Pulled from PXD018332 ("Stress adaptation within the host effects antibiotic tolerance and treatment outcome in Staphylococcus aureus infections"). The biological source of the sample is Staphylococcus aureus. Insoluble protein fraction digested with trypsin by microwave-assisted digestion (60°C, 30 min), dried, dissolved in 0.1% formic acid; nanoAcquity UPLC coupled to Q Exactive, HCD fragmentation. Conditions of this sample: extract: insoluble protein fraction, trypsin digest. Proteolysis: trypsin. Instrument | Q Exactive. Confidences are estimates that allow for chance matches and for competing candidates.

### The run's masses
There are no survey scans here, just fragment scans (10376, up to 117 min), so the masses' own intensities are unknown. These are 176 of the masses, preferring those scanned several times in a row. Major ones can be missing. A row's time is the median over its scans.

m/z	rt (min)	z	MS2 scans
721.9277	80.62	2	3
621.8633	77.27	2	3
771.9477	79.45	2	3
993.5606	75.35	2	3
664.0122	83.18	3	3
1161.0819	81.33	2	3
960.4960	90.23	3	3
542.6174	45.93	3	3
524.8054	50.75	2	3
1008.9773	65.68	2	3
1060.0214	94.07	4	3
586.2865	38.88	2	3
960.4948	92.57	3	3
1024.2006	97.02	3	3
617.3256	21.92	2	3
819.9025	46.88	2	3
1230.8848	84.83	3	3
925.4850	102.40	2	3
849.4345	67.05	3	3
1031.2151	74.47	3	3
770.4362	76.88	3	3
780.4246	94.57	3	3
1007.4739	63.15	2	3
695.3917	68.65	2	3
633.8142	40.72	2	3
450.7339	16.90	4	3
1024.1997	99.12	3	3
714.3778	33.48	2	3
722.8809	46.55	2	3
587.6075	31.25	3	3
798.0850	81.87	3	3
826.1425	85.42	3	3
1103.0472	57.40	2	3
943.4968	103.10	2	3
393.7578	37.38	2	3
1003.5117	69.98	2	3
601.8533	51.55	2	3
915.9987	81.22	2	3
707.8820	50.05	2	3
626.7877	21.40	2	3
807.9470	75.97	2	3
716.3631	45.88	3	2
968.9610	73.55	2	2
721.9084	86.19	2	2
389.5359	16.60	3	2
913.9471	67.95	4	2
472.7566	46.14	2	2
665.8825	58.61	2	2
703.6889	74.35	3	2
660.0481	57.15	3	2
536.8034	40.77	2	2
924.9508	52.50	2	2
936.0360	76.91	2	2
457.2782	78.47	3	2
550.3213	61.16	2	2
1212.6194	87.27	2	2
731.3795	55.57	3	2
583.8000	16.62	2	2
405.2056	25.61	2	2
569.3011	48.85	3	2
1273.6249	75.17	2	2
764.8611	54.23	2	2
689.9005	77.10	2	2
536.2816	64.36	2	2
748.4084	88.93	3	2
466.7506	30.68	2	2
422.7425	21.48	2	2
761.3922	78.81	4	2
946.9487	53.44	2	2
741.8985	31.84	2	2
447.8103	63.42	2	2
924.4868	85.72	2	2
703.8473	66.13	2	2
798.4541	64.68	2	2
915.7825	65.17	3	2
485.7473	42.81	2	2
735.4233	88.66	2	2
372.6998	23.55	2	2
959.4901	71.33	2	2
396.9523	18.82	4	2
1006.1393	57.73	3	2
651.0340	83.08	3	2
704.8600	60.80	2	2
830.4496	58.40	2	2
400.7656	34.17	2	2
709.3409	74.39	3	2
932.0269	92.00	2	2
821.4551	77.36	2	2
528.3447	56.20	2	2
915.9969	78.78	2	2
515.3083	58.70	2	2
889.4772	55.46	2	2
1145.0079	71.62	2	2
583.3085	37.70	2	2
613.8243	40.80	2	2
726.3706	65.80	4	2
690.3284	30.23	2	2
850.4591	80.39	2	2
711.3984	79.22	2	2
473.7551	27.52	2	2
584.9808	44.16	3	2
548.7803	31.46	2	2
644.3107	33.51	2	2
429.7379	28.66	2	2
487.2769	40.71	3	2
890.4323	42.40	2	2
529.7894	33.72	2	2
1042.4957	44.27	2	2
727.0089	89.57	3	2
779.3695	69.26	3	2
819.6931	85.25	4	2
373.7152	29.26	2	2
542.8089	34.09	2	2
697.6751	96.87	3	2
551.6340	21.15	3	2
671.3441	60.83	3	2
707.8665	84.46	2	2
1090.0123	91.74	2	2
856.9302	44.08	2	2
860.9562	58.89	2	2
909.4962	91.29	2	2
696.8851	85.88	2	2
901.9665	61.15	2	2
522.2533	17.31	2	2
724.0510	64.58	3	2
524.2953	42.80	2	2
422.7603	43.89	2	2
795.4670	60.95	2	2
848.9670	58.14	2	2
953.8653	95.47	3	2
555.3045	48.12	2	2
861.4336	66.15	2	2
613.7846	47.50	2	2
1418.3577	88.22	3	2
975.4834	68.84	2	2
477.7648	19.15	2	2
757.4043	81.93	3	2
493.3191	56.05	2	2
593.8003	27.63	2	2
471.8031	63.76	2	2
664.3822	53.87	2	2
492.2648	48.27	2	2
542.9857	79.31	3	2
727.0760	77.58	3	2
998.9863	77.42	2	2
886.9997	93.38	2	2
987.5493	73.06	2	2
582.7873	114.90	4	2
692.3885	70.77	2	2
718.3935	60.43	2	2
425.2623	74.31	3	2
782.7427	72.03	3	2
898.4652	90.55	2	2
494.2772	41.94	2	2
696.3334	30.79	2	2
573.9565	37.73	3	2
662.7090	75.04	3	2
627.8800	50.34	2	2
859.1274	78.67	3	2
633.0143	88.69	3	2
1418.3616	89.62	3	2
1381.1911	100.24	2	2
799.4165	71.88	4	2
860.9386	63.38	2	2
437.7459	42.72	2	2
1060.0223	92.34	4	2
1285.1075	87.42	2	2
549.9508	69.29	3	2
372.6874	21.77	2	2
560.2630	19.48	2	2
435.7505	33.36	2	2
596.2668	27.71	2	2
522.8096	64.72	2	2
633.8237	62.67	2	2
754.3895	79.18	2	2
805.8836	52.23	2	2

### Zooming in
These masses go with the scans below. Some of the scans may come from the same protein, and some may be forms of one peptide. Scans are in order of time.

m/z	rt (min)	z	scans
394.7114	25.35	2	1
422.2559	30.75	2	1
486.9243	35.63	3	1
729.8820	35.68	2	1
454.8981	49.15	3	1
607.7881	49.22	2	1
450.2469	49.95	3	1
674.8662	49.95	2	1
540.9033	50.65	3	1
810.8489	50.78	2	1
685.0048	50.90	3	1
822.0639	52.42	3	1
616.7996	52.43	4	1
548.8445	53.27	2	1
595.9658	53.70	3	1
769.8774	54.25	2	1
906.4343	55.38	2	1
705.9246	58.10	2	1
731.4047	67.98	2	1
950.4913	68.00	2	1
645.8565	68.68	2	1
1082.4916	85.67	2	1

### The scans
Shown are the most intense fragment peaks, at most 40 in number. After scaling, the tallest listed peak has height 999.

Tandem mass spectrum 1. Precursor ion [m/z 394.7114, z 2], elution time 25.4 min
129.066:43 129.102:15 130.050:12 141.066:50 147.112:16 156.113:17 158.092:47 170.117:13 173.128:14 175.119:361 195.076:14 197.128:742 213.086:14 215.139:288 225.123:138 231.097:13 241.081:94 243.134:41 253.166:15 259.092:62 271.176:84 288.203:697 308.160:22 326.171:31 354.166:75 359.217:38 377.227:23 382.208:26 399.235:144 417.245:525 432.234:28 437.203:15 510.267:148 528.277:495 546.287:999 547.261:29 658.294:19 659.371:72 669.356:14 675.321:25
Proposed peptides:
  [+42.0106]-SIEVGNK - near certain
From: General stress protein 13 (yugI_2, A0A6N3DJY1)
Labelled peaks: 546.287: y5, 417.245: y4, 215.139: a2, 399.235: y4-18, 225.123: b2-18, 354.166: b3-18, 659.371: y6, 243.134: b2, 147.112: y1, 129.102: y1-18, 130.050: b1

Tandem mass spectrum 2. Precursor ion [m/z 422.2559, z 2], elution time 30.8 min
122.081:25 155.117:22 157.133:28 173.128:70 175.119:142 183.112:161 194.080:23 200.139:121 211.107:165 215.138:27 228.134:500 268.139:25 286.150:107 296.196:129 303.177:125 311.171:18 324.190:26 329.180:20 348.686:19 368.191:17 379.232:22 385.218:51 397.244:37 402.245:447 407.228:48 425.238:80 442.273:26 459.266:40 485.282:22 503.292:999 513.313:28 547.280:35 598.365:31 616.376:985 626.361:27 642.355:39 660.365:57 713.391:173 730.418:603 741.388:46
Proposed peptides:
  LNITVQR - near certain
From: Pyridoxal 5'-phosphate synthase subunit PdxT (pdxT, Q99W83)
Labelled peaks: 503.292: y4, 616.376: y5, 730.418: y6, 228.134: b2, 402.245: y3, 713.391: y6-17, 211.107: b2-17, 175.119: y1, 303.177: y2, 200.139: a2, 286.150: y2-17, 425.238: b4-17, 385.218: y3-17, 598.365: y5-18, 215.138: int(IT), 324.190: b3-17, 485.282: y4-18, 329.180: int(NIT), 311.171: int(NIT-18)

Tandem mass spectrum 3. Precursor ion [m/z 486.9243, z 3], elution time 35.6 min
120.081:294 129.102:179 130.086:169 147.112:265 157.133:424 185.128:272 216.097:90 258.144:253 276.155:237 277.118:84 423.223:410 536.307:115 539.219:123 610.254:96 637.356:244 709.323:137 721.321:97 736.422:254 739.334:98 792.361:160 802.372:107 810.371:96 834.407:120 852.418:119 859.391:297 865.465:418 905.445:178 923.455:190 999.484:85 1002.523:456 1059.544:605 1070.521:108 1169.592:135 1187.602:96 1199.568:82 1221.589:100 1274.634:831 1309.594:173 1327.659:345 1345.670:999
Proposed peptides:
  IASQGHEVTIFEK - near certain
From: 4,4'-diapophytoene desaturase (4,4'-diaponeurosporene-forming) (crtN, Q99R76)
Labelled peaks: 1345.670: y12, 1274.634: y11, 1059.544: y9, 1002.523: y8, 157.133: a2, 865.465: y7, 423.223: y3, 1327.659: y12-18, 120.081: immonium F, 185.128: b2, 147.112: y1, 736.422: y6, 258.144: y2-18, 637.356: y5, 276.155: y2, 923.455: b9, 129.102: y1-18, 905.445: b9-18, 130.086: y1-17, 1169.592: y10-18, 536.307: y4, 1187.602: y10, 216.097: int(SQ), 277.118: int(FE)

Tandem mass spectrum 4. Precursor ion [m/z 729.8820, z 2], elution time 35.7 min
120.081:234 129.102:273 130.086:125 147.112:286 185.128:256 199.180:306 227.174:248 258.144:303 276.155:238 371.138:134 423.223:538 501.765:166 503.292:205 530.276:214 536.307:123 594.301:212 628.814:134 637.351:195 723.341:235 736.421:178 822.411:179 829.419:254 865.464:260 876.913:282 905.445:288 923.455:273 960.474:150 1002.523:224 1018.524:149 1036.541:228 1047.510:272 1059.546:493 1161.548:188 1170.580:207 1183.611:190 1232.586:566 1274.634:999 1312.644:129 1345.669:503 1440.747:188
The same neutral mass as scan 3, in a different charge state and at about the same time. Shared peaks include scan 3's y4, y5, y6, y7, y8, y9, y11 and y12.
Proposed peptides:
  IASQGHEVTIFEK - near certain
From: 4,4'-diapophytoene desaturase (4,4'-diaponeurosporene-forming) (crtN, Q99R76)
Labelled peaks: 1274.634: y11, 423.223: y3, 1345.669: y12, 1059.546: y9, 258.144: y2-18, 905.445: b9-18, 147.112: y1, 129.102: y1-18, 923.455: b9, 865.464: y7, 185.128: b2, 276.155: y2, 723.341: b7, 120.081: immonium F, 1036.541: b10, 1002.523: y8, 530.276: y9^2+, 594.301: b6, 1170.580: y10-17, 637.351: y5, 1183.611: b11, 822.411: b8, 736.421: y6, 501.765: y8^2+, 1018.524: b10-18, 628.814: y11-18^2+, 1312.644: b12, 130.086: y1-17, 536.307: y4

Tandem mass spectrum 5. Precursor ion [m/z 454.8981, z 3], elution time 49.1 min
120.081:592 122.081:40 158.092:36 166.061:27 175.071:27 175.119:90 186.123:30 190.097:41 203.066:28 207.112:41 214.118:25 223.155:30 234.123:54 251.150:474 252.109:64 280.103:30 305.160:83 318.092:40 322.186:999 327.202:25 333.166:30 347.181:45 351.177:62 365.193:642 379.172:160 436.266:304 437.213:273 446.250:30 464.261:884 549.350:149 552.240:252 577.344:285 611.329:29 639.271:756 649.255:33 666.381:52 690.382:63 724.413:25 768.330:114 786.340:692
Proposed peptides:
  LHNVIFSDDFR - near certain
From: 4,4'-diapophytoene desaturase (4,4'-diaponeurosporene-forming) (crtN, Q99R76)
Labelled peaks: 322.186: y2, 464.261: b4, 639.271: y5, 786.340: y6, 365.193: b3, 120.081: immonium F, 251.150: b2, 436.266: a4, 577.344: b5, 437.213: y3, 552.240: y4, 549.350: a5, 768.330: y6-18, 175.119: y1, 305.160: y2-17, 252.109: int(HN), 351.177: int(HNV), 347.181: b3-18, 318.092: int(SDD), 158.092: y1-17, 446.250: b4-18, 186.123: int(NV-28), 223.155: a2, 203.066: int(SD), 175.071: int(SD-28), 214.118: int(NV), 724.413: b6, 327.202: int(NVI)

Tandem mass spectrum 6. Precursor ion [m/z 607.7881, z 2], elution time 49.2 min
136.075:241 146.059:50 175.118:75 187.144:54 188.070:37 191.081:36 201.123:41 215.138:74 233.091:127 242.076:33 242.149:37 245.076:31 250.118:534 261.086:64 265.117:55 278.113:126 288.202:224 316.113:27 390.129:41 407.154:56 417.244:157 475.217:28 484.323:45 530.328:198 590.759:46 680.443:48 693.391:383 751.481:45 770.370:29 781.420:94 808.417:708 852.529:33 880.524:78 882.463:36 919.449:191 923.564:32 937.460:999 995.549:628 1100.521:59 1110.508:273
Proposed peptides:
  NYEDYIELR - near certain
From: 4,4'-diapophytoene desaturase (4,4'-diaponeurosporene-forming) (crtN, Q99R76)
Labelled peaks: 937.460: y7, 808.417: y6, 250.118: a2, 693.391: y5, 136.075: immonium Y, 288.202: y2, 530.328: y4, 919.449: y7-18, 417.244: y3, 278.113: b2, 175.118: y1, 261.086: b2-17, 1100.521: y8, 407.154: b3, 390.129: b3-17, 245.076: int(ED)

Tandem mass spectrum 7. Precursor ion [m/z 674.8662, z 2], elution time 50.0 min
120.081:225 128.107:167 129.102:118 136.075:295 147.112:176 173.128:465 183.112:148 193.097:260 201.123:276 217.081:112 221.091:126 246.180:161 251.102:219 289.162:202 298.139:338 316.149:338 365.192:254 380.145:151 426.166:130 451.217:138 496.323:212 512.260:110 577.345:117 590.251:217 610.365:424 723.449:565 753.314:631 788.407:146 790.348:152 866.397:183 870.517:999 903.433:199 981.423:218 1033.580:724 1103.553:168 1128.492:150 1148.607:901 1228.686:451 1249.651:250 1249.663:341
Proposed peptides:
  VTDYFINHIVK - near certain
From: Pyridoxal 5'-phosphate synthase subunit PdxT (pdxT, Q99W83)
Labelled peaks: 870.517: y7, 1148.607: y9, 1033.580: y8, 723.449: y6, 173.128: a2, 610.365: y5, 1249.663: y10, 316.149: b3, 298.139: b3-18, 136.075: immonium Y, 201.123: b2, 365.192: int(INH), 120.081: immonium F, 496.323: y4, 147.112: y1, 1103.553: b9, 246.180: y2, 380.145: int(TDY), 183.112: b2-18, 426.166: int(DYF), 129.102: y1-18, 217.081: int(TD), 512.260: int(FINH)

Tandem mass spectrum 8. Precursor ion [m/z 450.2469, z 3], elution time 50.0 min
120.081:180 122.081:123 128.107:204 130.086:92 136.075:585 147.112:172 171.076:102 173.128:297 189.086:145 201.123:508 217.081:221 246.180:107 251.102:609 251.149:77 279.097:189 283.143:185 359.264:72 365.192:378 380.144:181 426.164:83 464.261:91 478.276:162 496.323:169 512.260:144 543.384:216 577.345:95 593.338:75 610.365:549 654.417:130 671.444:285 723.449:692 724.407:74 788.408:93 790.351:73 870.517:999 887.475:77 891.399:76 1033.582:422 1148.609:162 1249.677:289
The same neutral mass as scan 7, at another charge and at about the same time. Recurring here: scan 7's y1, y2, y4, y5, y6, y7, y8 and y9.
Proposed peptides:
  VTDYFINHIVK - near certain
From: Pyridoxal 5'-phosphate synthase subunit PdxT (pdxT, Q99W83)
Labelled peaks: 870.517: y7, 723.449: y6, 251.102: int(DY-28), 136.075: immonium Y, 610.365: y5, 201.123: b2, 1033.582: y8, 365.192: int(INH), 173.128: a2, 217.081: int(TD), 279.097: int(DY), 380.144: int(TDY), 120.081: immonium F, 147.112: y1, 496.323: y4, 1148.609: y9, 478.276: int(INHI), 189.086: int(TD-28), 512.260: int(FINH), 246.180: y2, 130.086: y1-17, 464.261: int(NHIV), 426.164: int(DYF), 251.149: int(HI), 593.338: y5-17, 359.264: y3

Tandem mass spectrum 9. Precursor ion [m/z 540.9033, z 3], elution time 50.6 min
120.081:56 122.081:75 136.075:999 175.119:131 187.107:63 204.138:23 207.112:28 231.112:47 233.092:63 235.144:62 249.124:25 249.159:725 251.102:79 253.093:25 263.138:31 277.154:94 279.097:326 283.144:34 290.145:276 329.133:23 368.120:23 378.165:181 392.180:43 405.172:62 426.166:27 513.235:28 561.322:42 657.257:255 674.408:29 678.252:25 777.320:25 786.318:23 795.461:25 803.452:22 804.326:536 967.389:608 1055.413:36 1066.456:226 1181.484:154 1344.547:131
Proposed peptides:
  YIYDVYFDHDDR - near certain
From: 4,4'-diapophytoene desaturase (4,4'-diaponeurosporene-forming) (crtN, Q99R76)
Labelled peaks: 136.075: immonium Y, 249.159: a2, 967.389: y7, 804.326: y6, 279.097: int(YD), 290.145: y2, 657.257: y5, 1066.456: y8, 378.165: int(YDV), 1181.484: y9, 175.119: y1, 1344.547: y10, 277.154: b2, 251.102: int(YD-28), 235.144: int(VY-28), 405.172: y3, 120.081: immonium F, 392.180: int(IYD), 263.138: int(VY), 426.166: int(YFD), 253.093: int(DH), 368.120: int(DHD), 786.318: y6-18, 329.133: y5^2+

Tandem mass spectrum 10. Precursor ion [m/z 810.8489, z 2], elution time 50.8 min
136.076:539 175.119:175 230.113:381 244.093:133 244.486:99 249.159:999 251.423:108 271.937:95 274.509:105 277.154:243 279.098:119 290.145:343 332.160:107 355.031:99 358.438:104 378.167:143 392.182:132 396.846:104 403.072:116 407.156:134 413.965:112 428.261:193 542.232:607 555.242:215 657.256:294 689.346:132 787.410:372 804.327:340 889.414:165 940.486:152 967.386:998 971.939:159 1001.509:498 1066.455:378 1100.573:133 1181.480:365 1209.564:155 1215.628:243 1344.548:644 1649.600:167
Same neutral mass as scan 9, at another charge and at about the same time. Shared peaks include that scan's y1, y2, y5, y6, y7, y8, y9 and y10.
Proposed peptides:
  YIYDVYFDHDDR - near certain
From: 4,4'-diapophytoene desaturase (4,4'-diaponeurosporene-forming) (crtN, Q99R76)
Labelled peaks: 249.159: a2, 967.386: y7, 1344.548: y10, 542.232: y4, 136.076: immonium Y, 1066.455: y8, 1181.480: y9, 290.145: y2, 804.327: y6, 657.256: y5, 277.154: b2, 555.242: b4, 175.119: y1, 378.167: int(YDV), 392.182: int(IYD), 279.098: int(YD)

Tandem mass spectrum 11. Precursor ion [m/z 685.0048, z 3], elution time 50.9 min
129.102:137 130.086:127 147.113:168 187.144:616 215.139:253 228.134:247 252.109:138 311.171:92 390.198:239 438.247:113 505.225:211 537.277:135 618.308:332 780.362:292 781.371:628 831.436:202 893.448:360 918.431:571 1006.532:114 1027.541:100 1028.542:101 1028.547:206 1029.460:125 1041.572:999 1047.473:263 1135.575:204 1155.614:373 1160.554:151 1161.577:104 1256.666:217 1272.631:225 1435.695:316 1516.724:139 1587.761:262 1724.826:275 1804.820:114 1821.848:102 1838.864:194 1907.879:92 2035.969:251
Proposed peptides:
  TLNHADQLIEHYIDNEK - near certain
From: 4,4'-diapophytoene desaturase (4,4'-diaponeurosporene-forming) (crtN, Q99R76)
Labelled peaks: 781.371: y6, 187.144: a2, 918.431: y7, 893.448: b8, 618.308: y5, 1435.695: b12, 780.362: b7, 1724.826: y14, 1047.473: y8, 1587.761: y13, 215.139: b2, 228.134: int(LN), 390.198: y3, 1272.631: b11, 505.225: y4, 1135.575: b10, 1838.864: y15, 147.113: y1, 1160.554: y9, 1516.724: y12, 252.109: int(NH), 129.102: y1-18, 537.277: b5, 130.086: y1-17, 1029.460: y8-18, 1006.532: b9, 1821.848: y15-17, 311.171: b3-18

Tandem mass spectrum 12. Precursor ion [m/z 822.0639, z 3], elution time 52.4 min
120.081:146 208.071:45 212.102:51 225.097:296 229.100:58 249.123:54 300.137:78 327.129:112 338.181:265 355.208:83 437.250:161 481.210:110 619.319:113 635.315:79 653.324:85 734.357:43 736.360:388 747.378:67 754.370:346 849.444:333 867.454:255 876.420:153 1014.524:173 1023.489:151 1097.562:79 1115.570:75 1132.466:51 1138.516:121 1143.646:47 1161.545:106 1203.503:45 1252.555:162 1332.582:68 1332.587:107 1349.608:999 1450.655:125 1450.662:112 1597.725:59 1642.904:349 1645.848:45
Proposed peptides:
  SHIVSETIFTPNDFEQTYHAK - near certain
From: 4,4'-diapophytoene desaturase (4,4'-diaponeurosporene-forming) (crtN, Q99R76)
Labelled peaks: 1349.608: y11, 736.360: b7-18, 754.370: b7, 849.444: b8-18, 225.097: b2, 338.181: b3, 867.454: b8, 1014.524: b9, 1252.555: y10, 437.250: b4, 876.420: y7, 1023.489: y8, 120.081: immonium F, 1138.516: y9, 619.319: y5, 327.129: int(PND), 1450.662: y12, 1332.587: y11-17, 653.324: b6, 355.208: y3, 635.315: b6-18, 1097.562: b10-18, 1115.570: b10, 747.378: y6, 1597.725: y13, 249.123: int(FT), 212.102: int(PN)

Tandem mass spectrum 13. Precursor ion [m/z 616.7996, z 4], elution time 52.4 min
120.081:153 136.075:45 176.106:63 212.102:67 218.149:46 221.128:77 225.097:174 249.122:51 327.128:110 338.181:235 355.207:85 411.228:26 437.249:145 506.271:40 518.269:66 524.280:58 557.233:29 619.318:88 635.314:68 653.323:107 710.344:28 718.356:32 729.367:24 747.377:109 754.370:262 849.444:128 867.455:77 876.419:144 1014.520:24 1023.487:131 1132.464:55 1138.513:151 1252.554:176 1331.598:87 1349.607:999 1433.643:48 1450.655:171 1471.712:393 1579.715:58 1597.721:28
Same neutral mass as scan 12, in a different charge state and at about the same time. The peaks in common include scan 12's y6, y7, y8, y9, y10, y11, y12 and y13.
Proposed peptides:
  SHIVSETIFTPNDFEQTYHAK - near certain
From: 4,4'-diapophytoene desaturase (4,4'-diaponeurosporene-forming) (crtN, Q99R76)
Labelled peaks: 1349.607: y11, 754.370: b7, 338.181: b3, 1252.554: y10, 225.097: b2, 1450.655: y12, 120.081: immonium F, 1138.513: y9, 437.249: b4, 876.419: y7, 1023.487: y8, 849.444: b8-18, 327.128: int(PND), 747.377: y6, 653.323: b6, 619.318: y5, 1331.598: y11-18, 355.207: y3, 221.128: int(FT-28), 867.455: b8, 635.314: b6-18, 212.102: int(PN), 518.269: y4, 524.280: b5, 1579.715: y13-18, 249.122: int(FT), 218.149: y2, 136.075: immonium Y, 506.271: b5-18, 1597.721: y13, 729.367: y6-18, 1014.520: b9

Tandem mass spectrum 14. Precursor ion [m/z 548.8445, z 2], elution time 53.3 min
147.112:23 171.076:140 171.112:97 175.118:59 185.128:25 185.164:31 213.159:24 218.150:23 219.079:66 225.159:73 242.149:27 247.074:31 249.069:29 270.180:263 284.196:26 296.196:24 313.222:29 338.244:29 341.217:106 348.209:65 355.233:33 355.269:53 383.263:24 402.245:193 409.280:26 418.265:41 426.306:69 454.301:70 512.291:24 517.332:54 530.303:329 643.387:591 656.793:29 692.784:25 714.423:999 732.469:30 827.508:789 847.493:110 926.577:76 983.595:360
Proposed peptides:
  IGVLALQGAVR - near certain
From: Pyridoxal 5'-phosphate synthase subunit PdxT (pdxT, Q99W83)
Labelled peaks: 714.423: y7, 827.508: y8, 643.387: y6, 983.595: y10, 530.303: y5, 270.180: b3, 402.245: y4, 341.217: int(GVLA), 171.112: b2, 926.577: y9, 454.301: b5, 426.306: a5, 175.118: y1, 355.269: a4, 185.164: int(VL-28), 242.149: int(LQ), 284.196: int(VLA), 185.128: int(LA), 383.263: b4, 213.159: int(VL)

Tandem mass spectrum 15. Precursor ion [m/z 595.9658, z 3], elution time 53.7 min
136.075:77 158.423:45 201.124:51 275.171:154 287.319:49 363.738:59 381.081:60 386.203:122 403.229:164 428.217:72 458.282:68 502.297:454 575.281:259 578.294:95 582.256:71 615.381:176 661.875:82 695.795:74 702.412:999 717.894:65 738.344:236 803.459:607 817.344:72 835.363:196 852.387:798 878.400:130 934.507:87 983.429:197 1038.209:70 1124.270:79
Proposed peptides:
  KPSDFYNMTSLVQGAK - near certain
From: 4,4'-diapophytoene desaturase (4,4'-diaponeurosporene-forming) (crtN, Q99R76)
Labelled peaks: 702.412: y7, 852.387: b7, 803.459: y8, 502.297: y5, 575.281: b5, 738.344: b6, 983.429: b8, 835.363: b7-17, 615.381: y6, 403.229: y4, 275.171: y3, 386.203: y4-17, 934.507: y9, 136.075: immonium Y, 428.217: b4, 201.124: y2-17

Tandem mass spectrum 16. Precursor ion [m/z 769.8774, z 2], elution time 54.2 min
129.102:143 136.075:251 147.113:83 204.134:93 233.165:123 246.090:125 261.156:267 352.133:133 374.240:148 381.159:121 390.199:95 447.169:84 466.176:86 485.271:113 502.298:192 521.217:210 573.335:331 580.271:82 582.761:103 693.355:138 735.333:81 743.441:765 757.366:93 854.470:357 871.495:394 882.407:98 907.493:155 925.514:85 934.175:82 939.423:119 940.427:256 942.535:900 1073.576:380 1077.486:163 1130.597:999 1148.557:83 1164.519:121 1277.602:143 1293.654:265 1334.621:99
Proposed peptides:
  GGMYGMAQGLAQLNK - near certain
From: 4,4'-diapophytoene desaturase (4,4'-diaponeurosporene-forming) (crtN, Q99R76)
Labelled peaks: 1130.597: y11, 942.535: y9, 743.441: y7, 871.495: y8, 1073.576: y10, 854.470: y8-17, 573.335: y5, 261.156: y2, 1293.654: y12, 136.075: immonium Y, 502.298: y4, 374.240: y3, 129.102: y1-18, 352.133: int(GMY), 246.090: b3, 485.271: y4-17, 466.176: b5, 925.514: y9-17, 147.113: y1

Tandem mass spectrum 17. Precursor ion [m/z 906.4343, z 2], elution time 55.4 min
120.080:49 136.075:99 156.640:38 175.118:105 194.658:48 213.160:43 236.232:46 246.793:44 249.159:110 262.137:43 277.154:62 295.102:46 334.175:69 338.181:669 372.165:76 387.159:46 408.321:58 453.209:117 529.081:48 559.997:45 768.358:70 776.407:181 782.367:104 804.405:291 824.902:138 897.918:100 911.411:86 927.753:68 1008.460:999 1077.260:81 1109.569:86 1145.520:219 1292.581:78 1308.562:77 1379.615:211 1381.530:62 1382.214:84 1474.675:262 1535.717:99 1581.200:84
Proposed peptides:
  YLGVSFHPELTDDYR - near certain
From: Pyridoxal 5'-phosphate synthase subunit PdxT (pdxT, Q99W83)
Labelled peaks: 1008.460: y8, 338.181: y2, 804.405: b7, 1474.675: b13, 1145.520: y9, 1379.615: y11, 776.407: a7, 824.902: y14^2+, 453.209: y3, 249.159: a2, 175.118: y1, 782.367: y6, 897.918: precursor-17^2+, 136.075: immonium Y, 1535.717: y13, 911.411: y7, 1292.581: y10, 372.165: int(SFH), 768.358: y13^2+, 334.175: b3, 277.154: b2, 120.080: immonium F

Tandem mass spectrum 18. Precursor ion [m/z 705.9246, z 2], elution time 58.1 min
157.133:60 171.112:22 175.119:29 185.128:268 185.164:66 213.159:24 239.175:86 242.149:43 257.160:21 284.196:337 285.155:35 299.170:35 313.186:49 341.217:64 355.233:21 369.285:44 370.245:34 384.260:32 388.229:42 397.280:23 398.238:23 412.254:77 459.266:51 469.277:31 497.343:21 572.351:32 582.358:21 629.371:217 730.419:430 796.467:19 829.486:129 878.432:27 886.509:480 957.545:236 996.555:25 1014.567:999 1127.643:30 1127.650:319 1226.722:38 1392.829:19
Proposed peptides:
  IAVIGAGVTGLAAAAR - near certain
From: 4,4'-diapophytoene desaturase (4,4'-diaponeurosporene-forming) (crtN, Q99R76)
Labelled peaks: 1014.567: y12, 886.509: y10, 730.419: y8, 284.196: b3, 1127.650: y13, 185.128: b2, 957.545: y11, 629.371: y7, 829.486: y9, 185.164: int(VI-28), 341.217: int(AVIG), 157.133: a2, 459.266: y5, 313.186: int(GLAA), 369.285: a4, 242.149: int(IGA), 388.229: y4, 1226.722: y14, 285.155: int(GAGV), 299.170: int(IGAG), 572.351: y6, 175.119: y1, 996.555: y12-18, 213.159: int(VI), 397.280: b4, 171.112: int(AV), 582.358: b7

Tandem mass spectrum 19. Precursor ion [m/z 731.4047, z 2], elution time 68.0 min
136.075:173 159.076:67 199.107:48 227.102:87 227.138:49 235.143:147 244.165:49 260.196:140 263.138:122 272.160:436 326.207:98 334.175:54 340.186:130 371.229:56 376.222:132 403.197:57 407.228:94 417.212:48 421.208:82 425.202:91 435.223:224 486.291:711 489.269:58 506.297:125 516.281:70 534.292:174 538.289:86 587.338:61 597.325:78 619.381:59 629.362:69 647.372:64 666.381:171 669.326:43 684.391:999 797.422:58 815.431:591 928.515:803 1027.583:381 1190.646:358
Proposed peptides:
  TGIYVLMPTPELK - near certain
From: 4,4'-diapophytoene desaturase (4,4'-diaponeurosporene-forming) (crtN, Q99R76)
Labelled peaks: 684.391: y6, 928.515: y8, 486.291: y4, 815.431: y7, 272.160: b3, 1027.583: y9, 1190.646: y10, 435.223: b4, 534.292: b5, 136.075: immonium Y, 666.381: y6-18, 235.143: int(YV-28), 260.196: y2, 376.222: int(IYV), 340.186: int(PEL), 506.297: a5, 263.138: int(YV), 407.228: a4, 425.202: int(PTPE), 227.102: int(PE), 538.289: int(PTPEL), 516.281: b5-18, 629.362: b6-18, 159.076: b2, 647.372: b6, 587.338: y5, 619.381: a6, 797.422: y7-18, 371.229: y3-18, 334.175: int(GIY), 244.165: a3, 199.107: int(PT), 417.212: b4-18

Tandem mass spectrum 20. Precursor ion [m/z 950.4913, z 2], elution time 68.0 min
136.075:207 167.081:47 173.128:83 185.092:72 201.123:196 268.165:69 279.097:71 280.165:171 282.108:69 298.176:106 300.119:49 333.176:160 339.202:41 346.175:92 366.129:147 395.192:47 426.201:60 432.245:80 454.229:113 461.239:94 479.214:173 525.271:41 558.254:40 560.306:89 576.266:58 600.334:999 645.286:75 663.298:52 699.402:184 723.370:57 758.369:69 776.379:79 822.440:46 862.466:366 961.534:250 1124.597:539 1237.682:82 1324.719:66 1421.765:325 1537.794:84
Proposed peptides:
  LSYDPSIYVYVPAVADK - near certain
From: 4,4'-diapophytoene desaturase (4,4'-diaponeurosporene-forming) (crtN, Q99R76)
Labelled peaks: 600.334: y6, 1124.597: y10, 862.466: y8, 1421.765: y13, 961.534: y9, 136.075: immonium Y, 201.123: b2, 699.402: y7, 479.214: b4, 280.165: int(PSI-18), 333.176: y3, 366.129: int(SYD), 454.229: int(PAVAD), 298.176: int(PSI), 461.239: int(PSIY), 346.175: b3-18, 560.306: int(PSIYV), 173.128: a2, 1237.682: y11, 432.245: y4, 776.379: b7, 645.286: b6-18, 185.092: int(PS), 279.097: int(YD), 282.108: int(DPS-18), 268.165: int(VPA), 758.369: b7-18, 1324.719: y12, 426.201: int(YVY), 576.266: b5, 723.370: int(PSIYVY), 663.298: b6, 300.119: int(DPS), 167.081: int(PS-18), 339.202: int(PAVA), 525.271: int(YVYV), 558.254: b5-18

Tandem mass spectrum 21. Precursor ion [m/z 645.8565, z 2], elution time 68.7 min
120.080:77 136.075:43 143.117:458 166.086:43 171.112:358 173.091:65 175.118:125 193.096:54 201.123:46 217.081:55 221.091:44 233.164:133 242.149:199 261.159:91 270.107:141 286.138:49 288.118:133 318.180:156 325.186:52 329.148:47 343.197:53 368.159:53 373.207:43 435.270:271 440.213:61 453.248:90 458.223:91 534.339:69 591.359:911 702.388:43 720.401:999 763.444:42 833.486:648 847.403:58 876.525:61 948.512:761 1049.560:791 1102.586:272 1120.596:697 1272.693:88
Proposed peptides:
  GIATDIEGVFIR - near certain
From: Pyridoxal 5'-phosphate synthase subunit PdxT (pdxT, Q99W83)
Labelled peaks: 720.401: y6, 591.359: y5, 1049.560: y9, 948.512: y8, 1120.596: y10, 833.486: y7, 143.117: a2, 171.112: b2, 1102.586: y10-18, 435.270: y3, 242.149: b3, 270.107: int(ATD-18), 233.164: int(FI-28), 288.118: int(ATD), 175.118: y1, 261.159: int(FI), 458.223: b5, 120.080: immonium F, 534.339: y4, 173.091: int(AT), 440.213: b5-18, 217.081: int(TD), 343.197: b4, 325.186: b4-18, 286.138: int(EGV), 702.388: y6-18

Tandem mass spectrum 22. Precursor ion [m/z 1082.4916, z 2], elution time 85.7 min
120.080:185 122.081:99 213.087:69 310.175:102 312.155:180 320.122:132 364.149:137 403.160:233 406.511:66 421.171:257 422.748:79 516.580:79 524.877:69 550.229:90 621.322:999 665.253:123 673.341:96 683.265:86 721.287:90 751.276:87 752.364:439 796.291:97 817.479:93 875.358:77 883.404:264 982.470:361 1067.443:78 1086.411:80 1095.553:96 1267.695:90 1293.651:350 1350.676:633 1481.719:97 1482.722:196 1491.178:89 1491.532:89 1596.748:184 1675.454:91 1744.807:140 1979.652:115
Proposed peptides:
  DGFTFDMGPTIVMMPDVYK - near certain
From: 4,4'-diapophytoene desaturase (4,4'-diaponeurosporene-forming) (crtN, Q99R76)
Labelled peaks: 621.322: y5, 1350.676: y12, 752.364: y6, 982.470: y8, 1293.651: y11, 883.404: y7, 421.171: b4, 403.160: b4-18, 120.080: immonium F, 1596.748: y14, 312.155: int(PDV), 364.149: int(TFD), 320.122: b3, 665.253: b6-18, 310.175: y2, 796.291: b7-18, 1481.719: y13, 673.341: int(PTIVMM), 1095.553: y9, 550.229: b5-18, 683.265: b6, 213.087: int(PD)

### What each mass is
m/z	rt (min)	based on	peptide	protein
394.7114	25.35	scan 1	[+42.0106]-SIEVGNK	General stress protein 13 (A0A6N3DJY1)
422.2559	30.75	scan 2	LNITVQR	pdxT
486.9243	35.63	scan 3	IASQGHEVTIFEK	crtN
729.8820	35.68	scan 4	IASQGHEVTIFEK	crtN
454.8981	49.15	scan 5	LHNVIFSDDFR	crtN
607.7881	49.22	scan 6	NYEDYIELR	crtN
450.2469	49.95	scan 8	VTDYFINHIVK	pdxT
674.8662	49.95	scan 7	VTDYFINHIVK	pdxT
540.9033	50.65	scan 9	YIYDVYFDHDDR	crtN
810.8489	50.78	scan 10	YIYDVYFDHDDR	crtN
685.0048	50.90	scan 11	TLNHADQLIEHYIDNEK	crtN
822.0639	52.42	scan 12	SHIVSETIFTPNDFEQTYHAK	crtN
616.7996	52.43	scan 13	SHIVSETIFTPNDFEQTYHAK	crtN
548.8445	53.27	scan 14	IGVLALQGAVR	pdxT
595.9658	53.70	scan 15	KPSDFYNMTSLVQGAK	crtN
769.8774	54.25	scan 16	GGMYGMAQGLAQLNK	crtN
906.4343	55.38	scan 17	YLGVSFHPELTDDYR	pdxT
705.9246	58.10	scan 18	IAVIGAGVTGLAAAAR	crtN
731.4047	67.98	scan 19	TGIYVLMPTPELK	crtN
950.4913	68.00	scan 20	LSYDPSIYVYVPAVADK	crtN
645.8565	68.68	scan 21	GIATDIEGVFIR	pdxT
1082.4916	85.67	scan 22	DGFTFDMGPTIVMMPDVYK	crtN

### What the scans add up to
- Scans 2, 7, 8, 14, 17 and 21: 5 peptides of Pyridoxal 5'-phosphate synthase subunit PdxT (pdxT, Q99W83). These scans cover residues 3-13, 95-101, 119-130 and 159-184 of its 186 residues.
- Scans 3, 4, 5, 6, 9, 10, 11, 12, 13, 15, 16, 18, 19, 20 and 22: 12 peptides of 4,4'-diapophytoene desaturase (4,4'-diaponeurosporene-forming) (crtN, Q99R76). These scans cover residues 3-31, 45-63, 72-80, 84-95, 145-160, 163-179, 219-233, 326-336, 347-363, 371-383 and 418-438 of its 502 residues.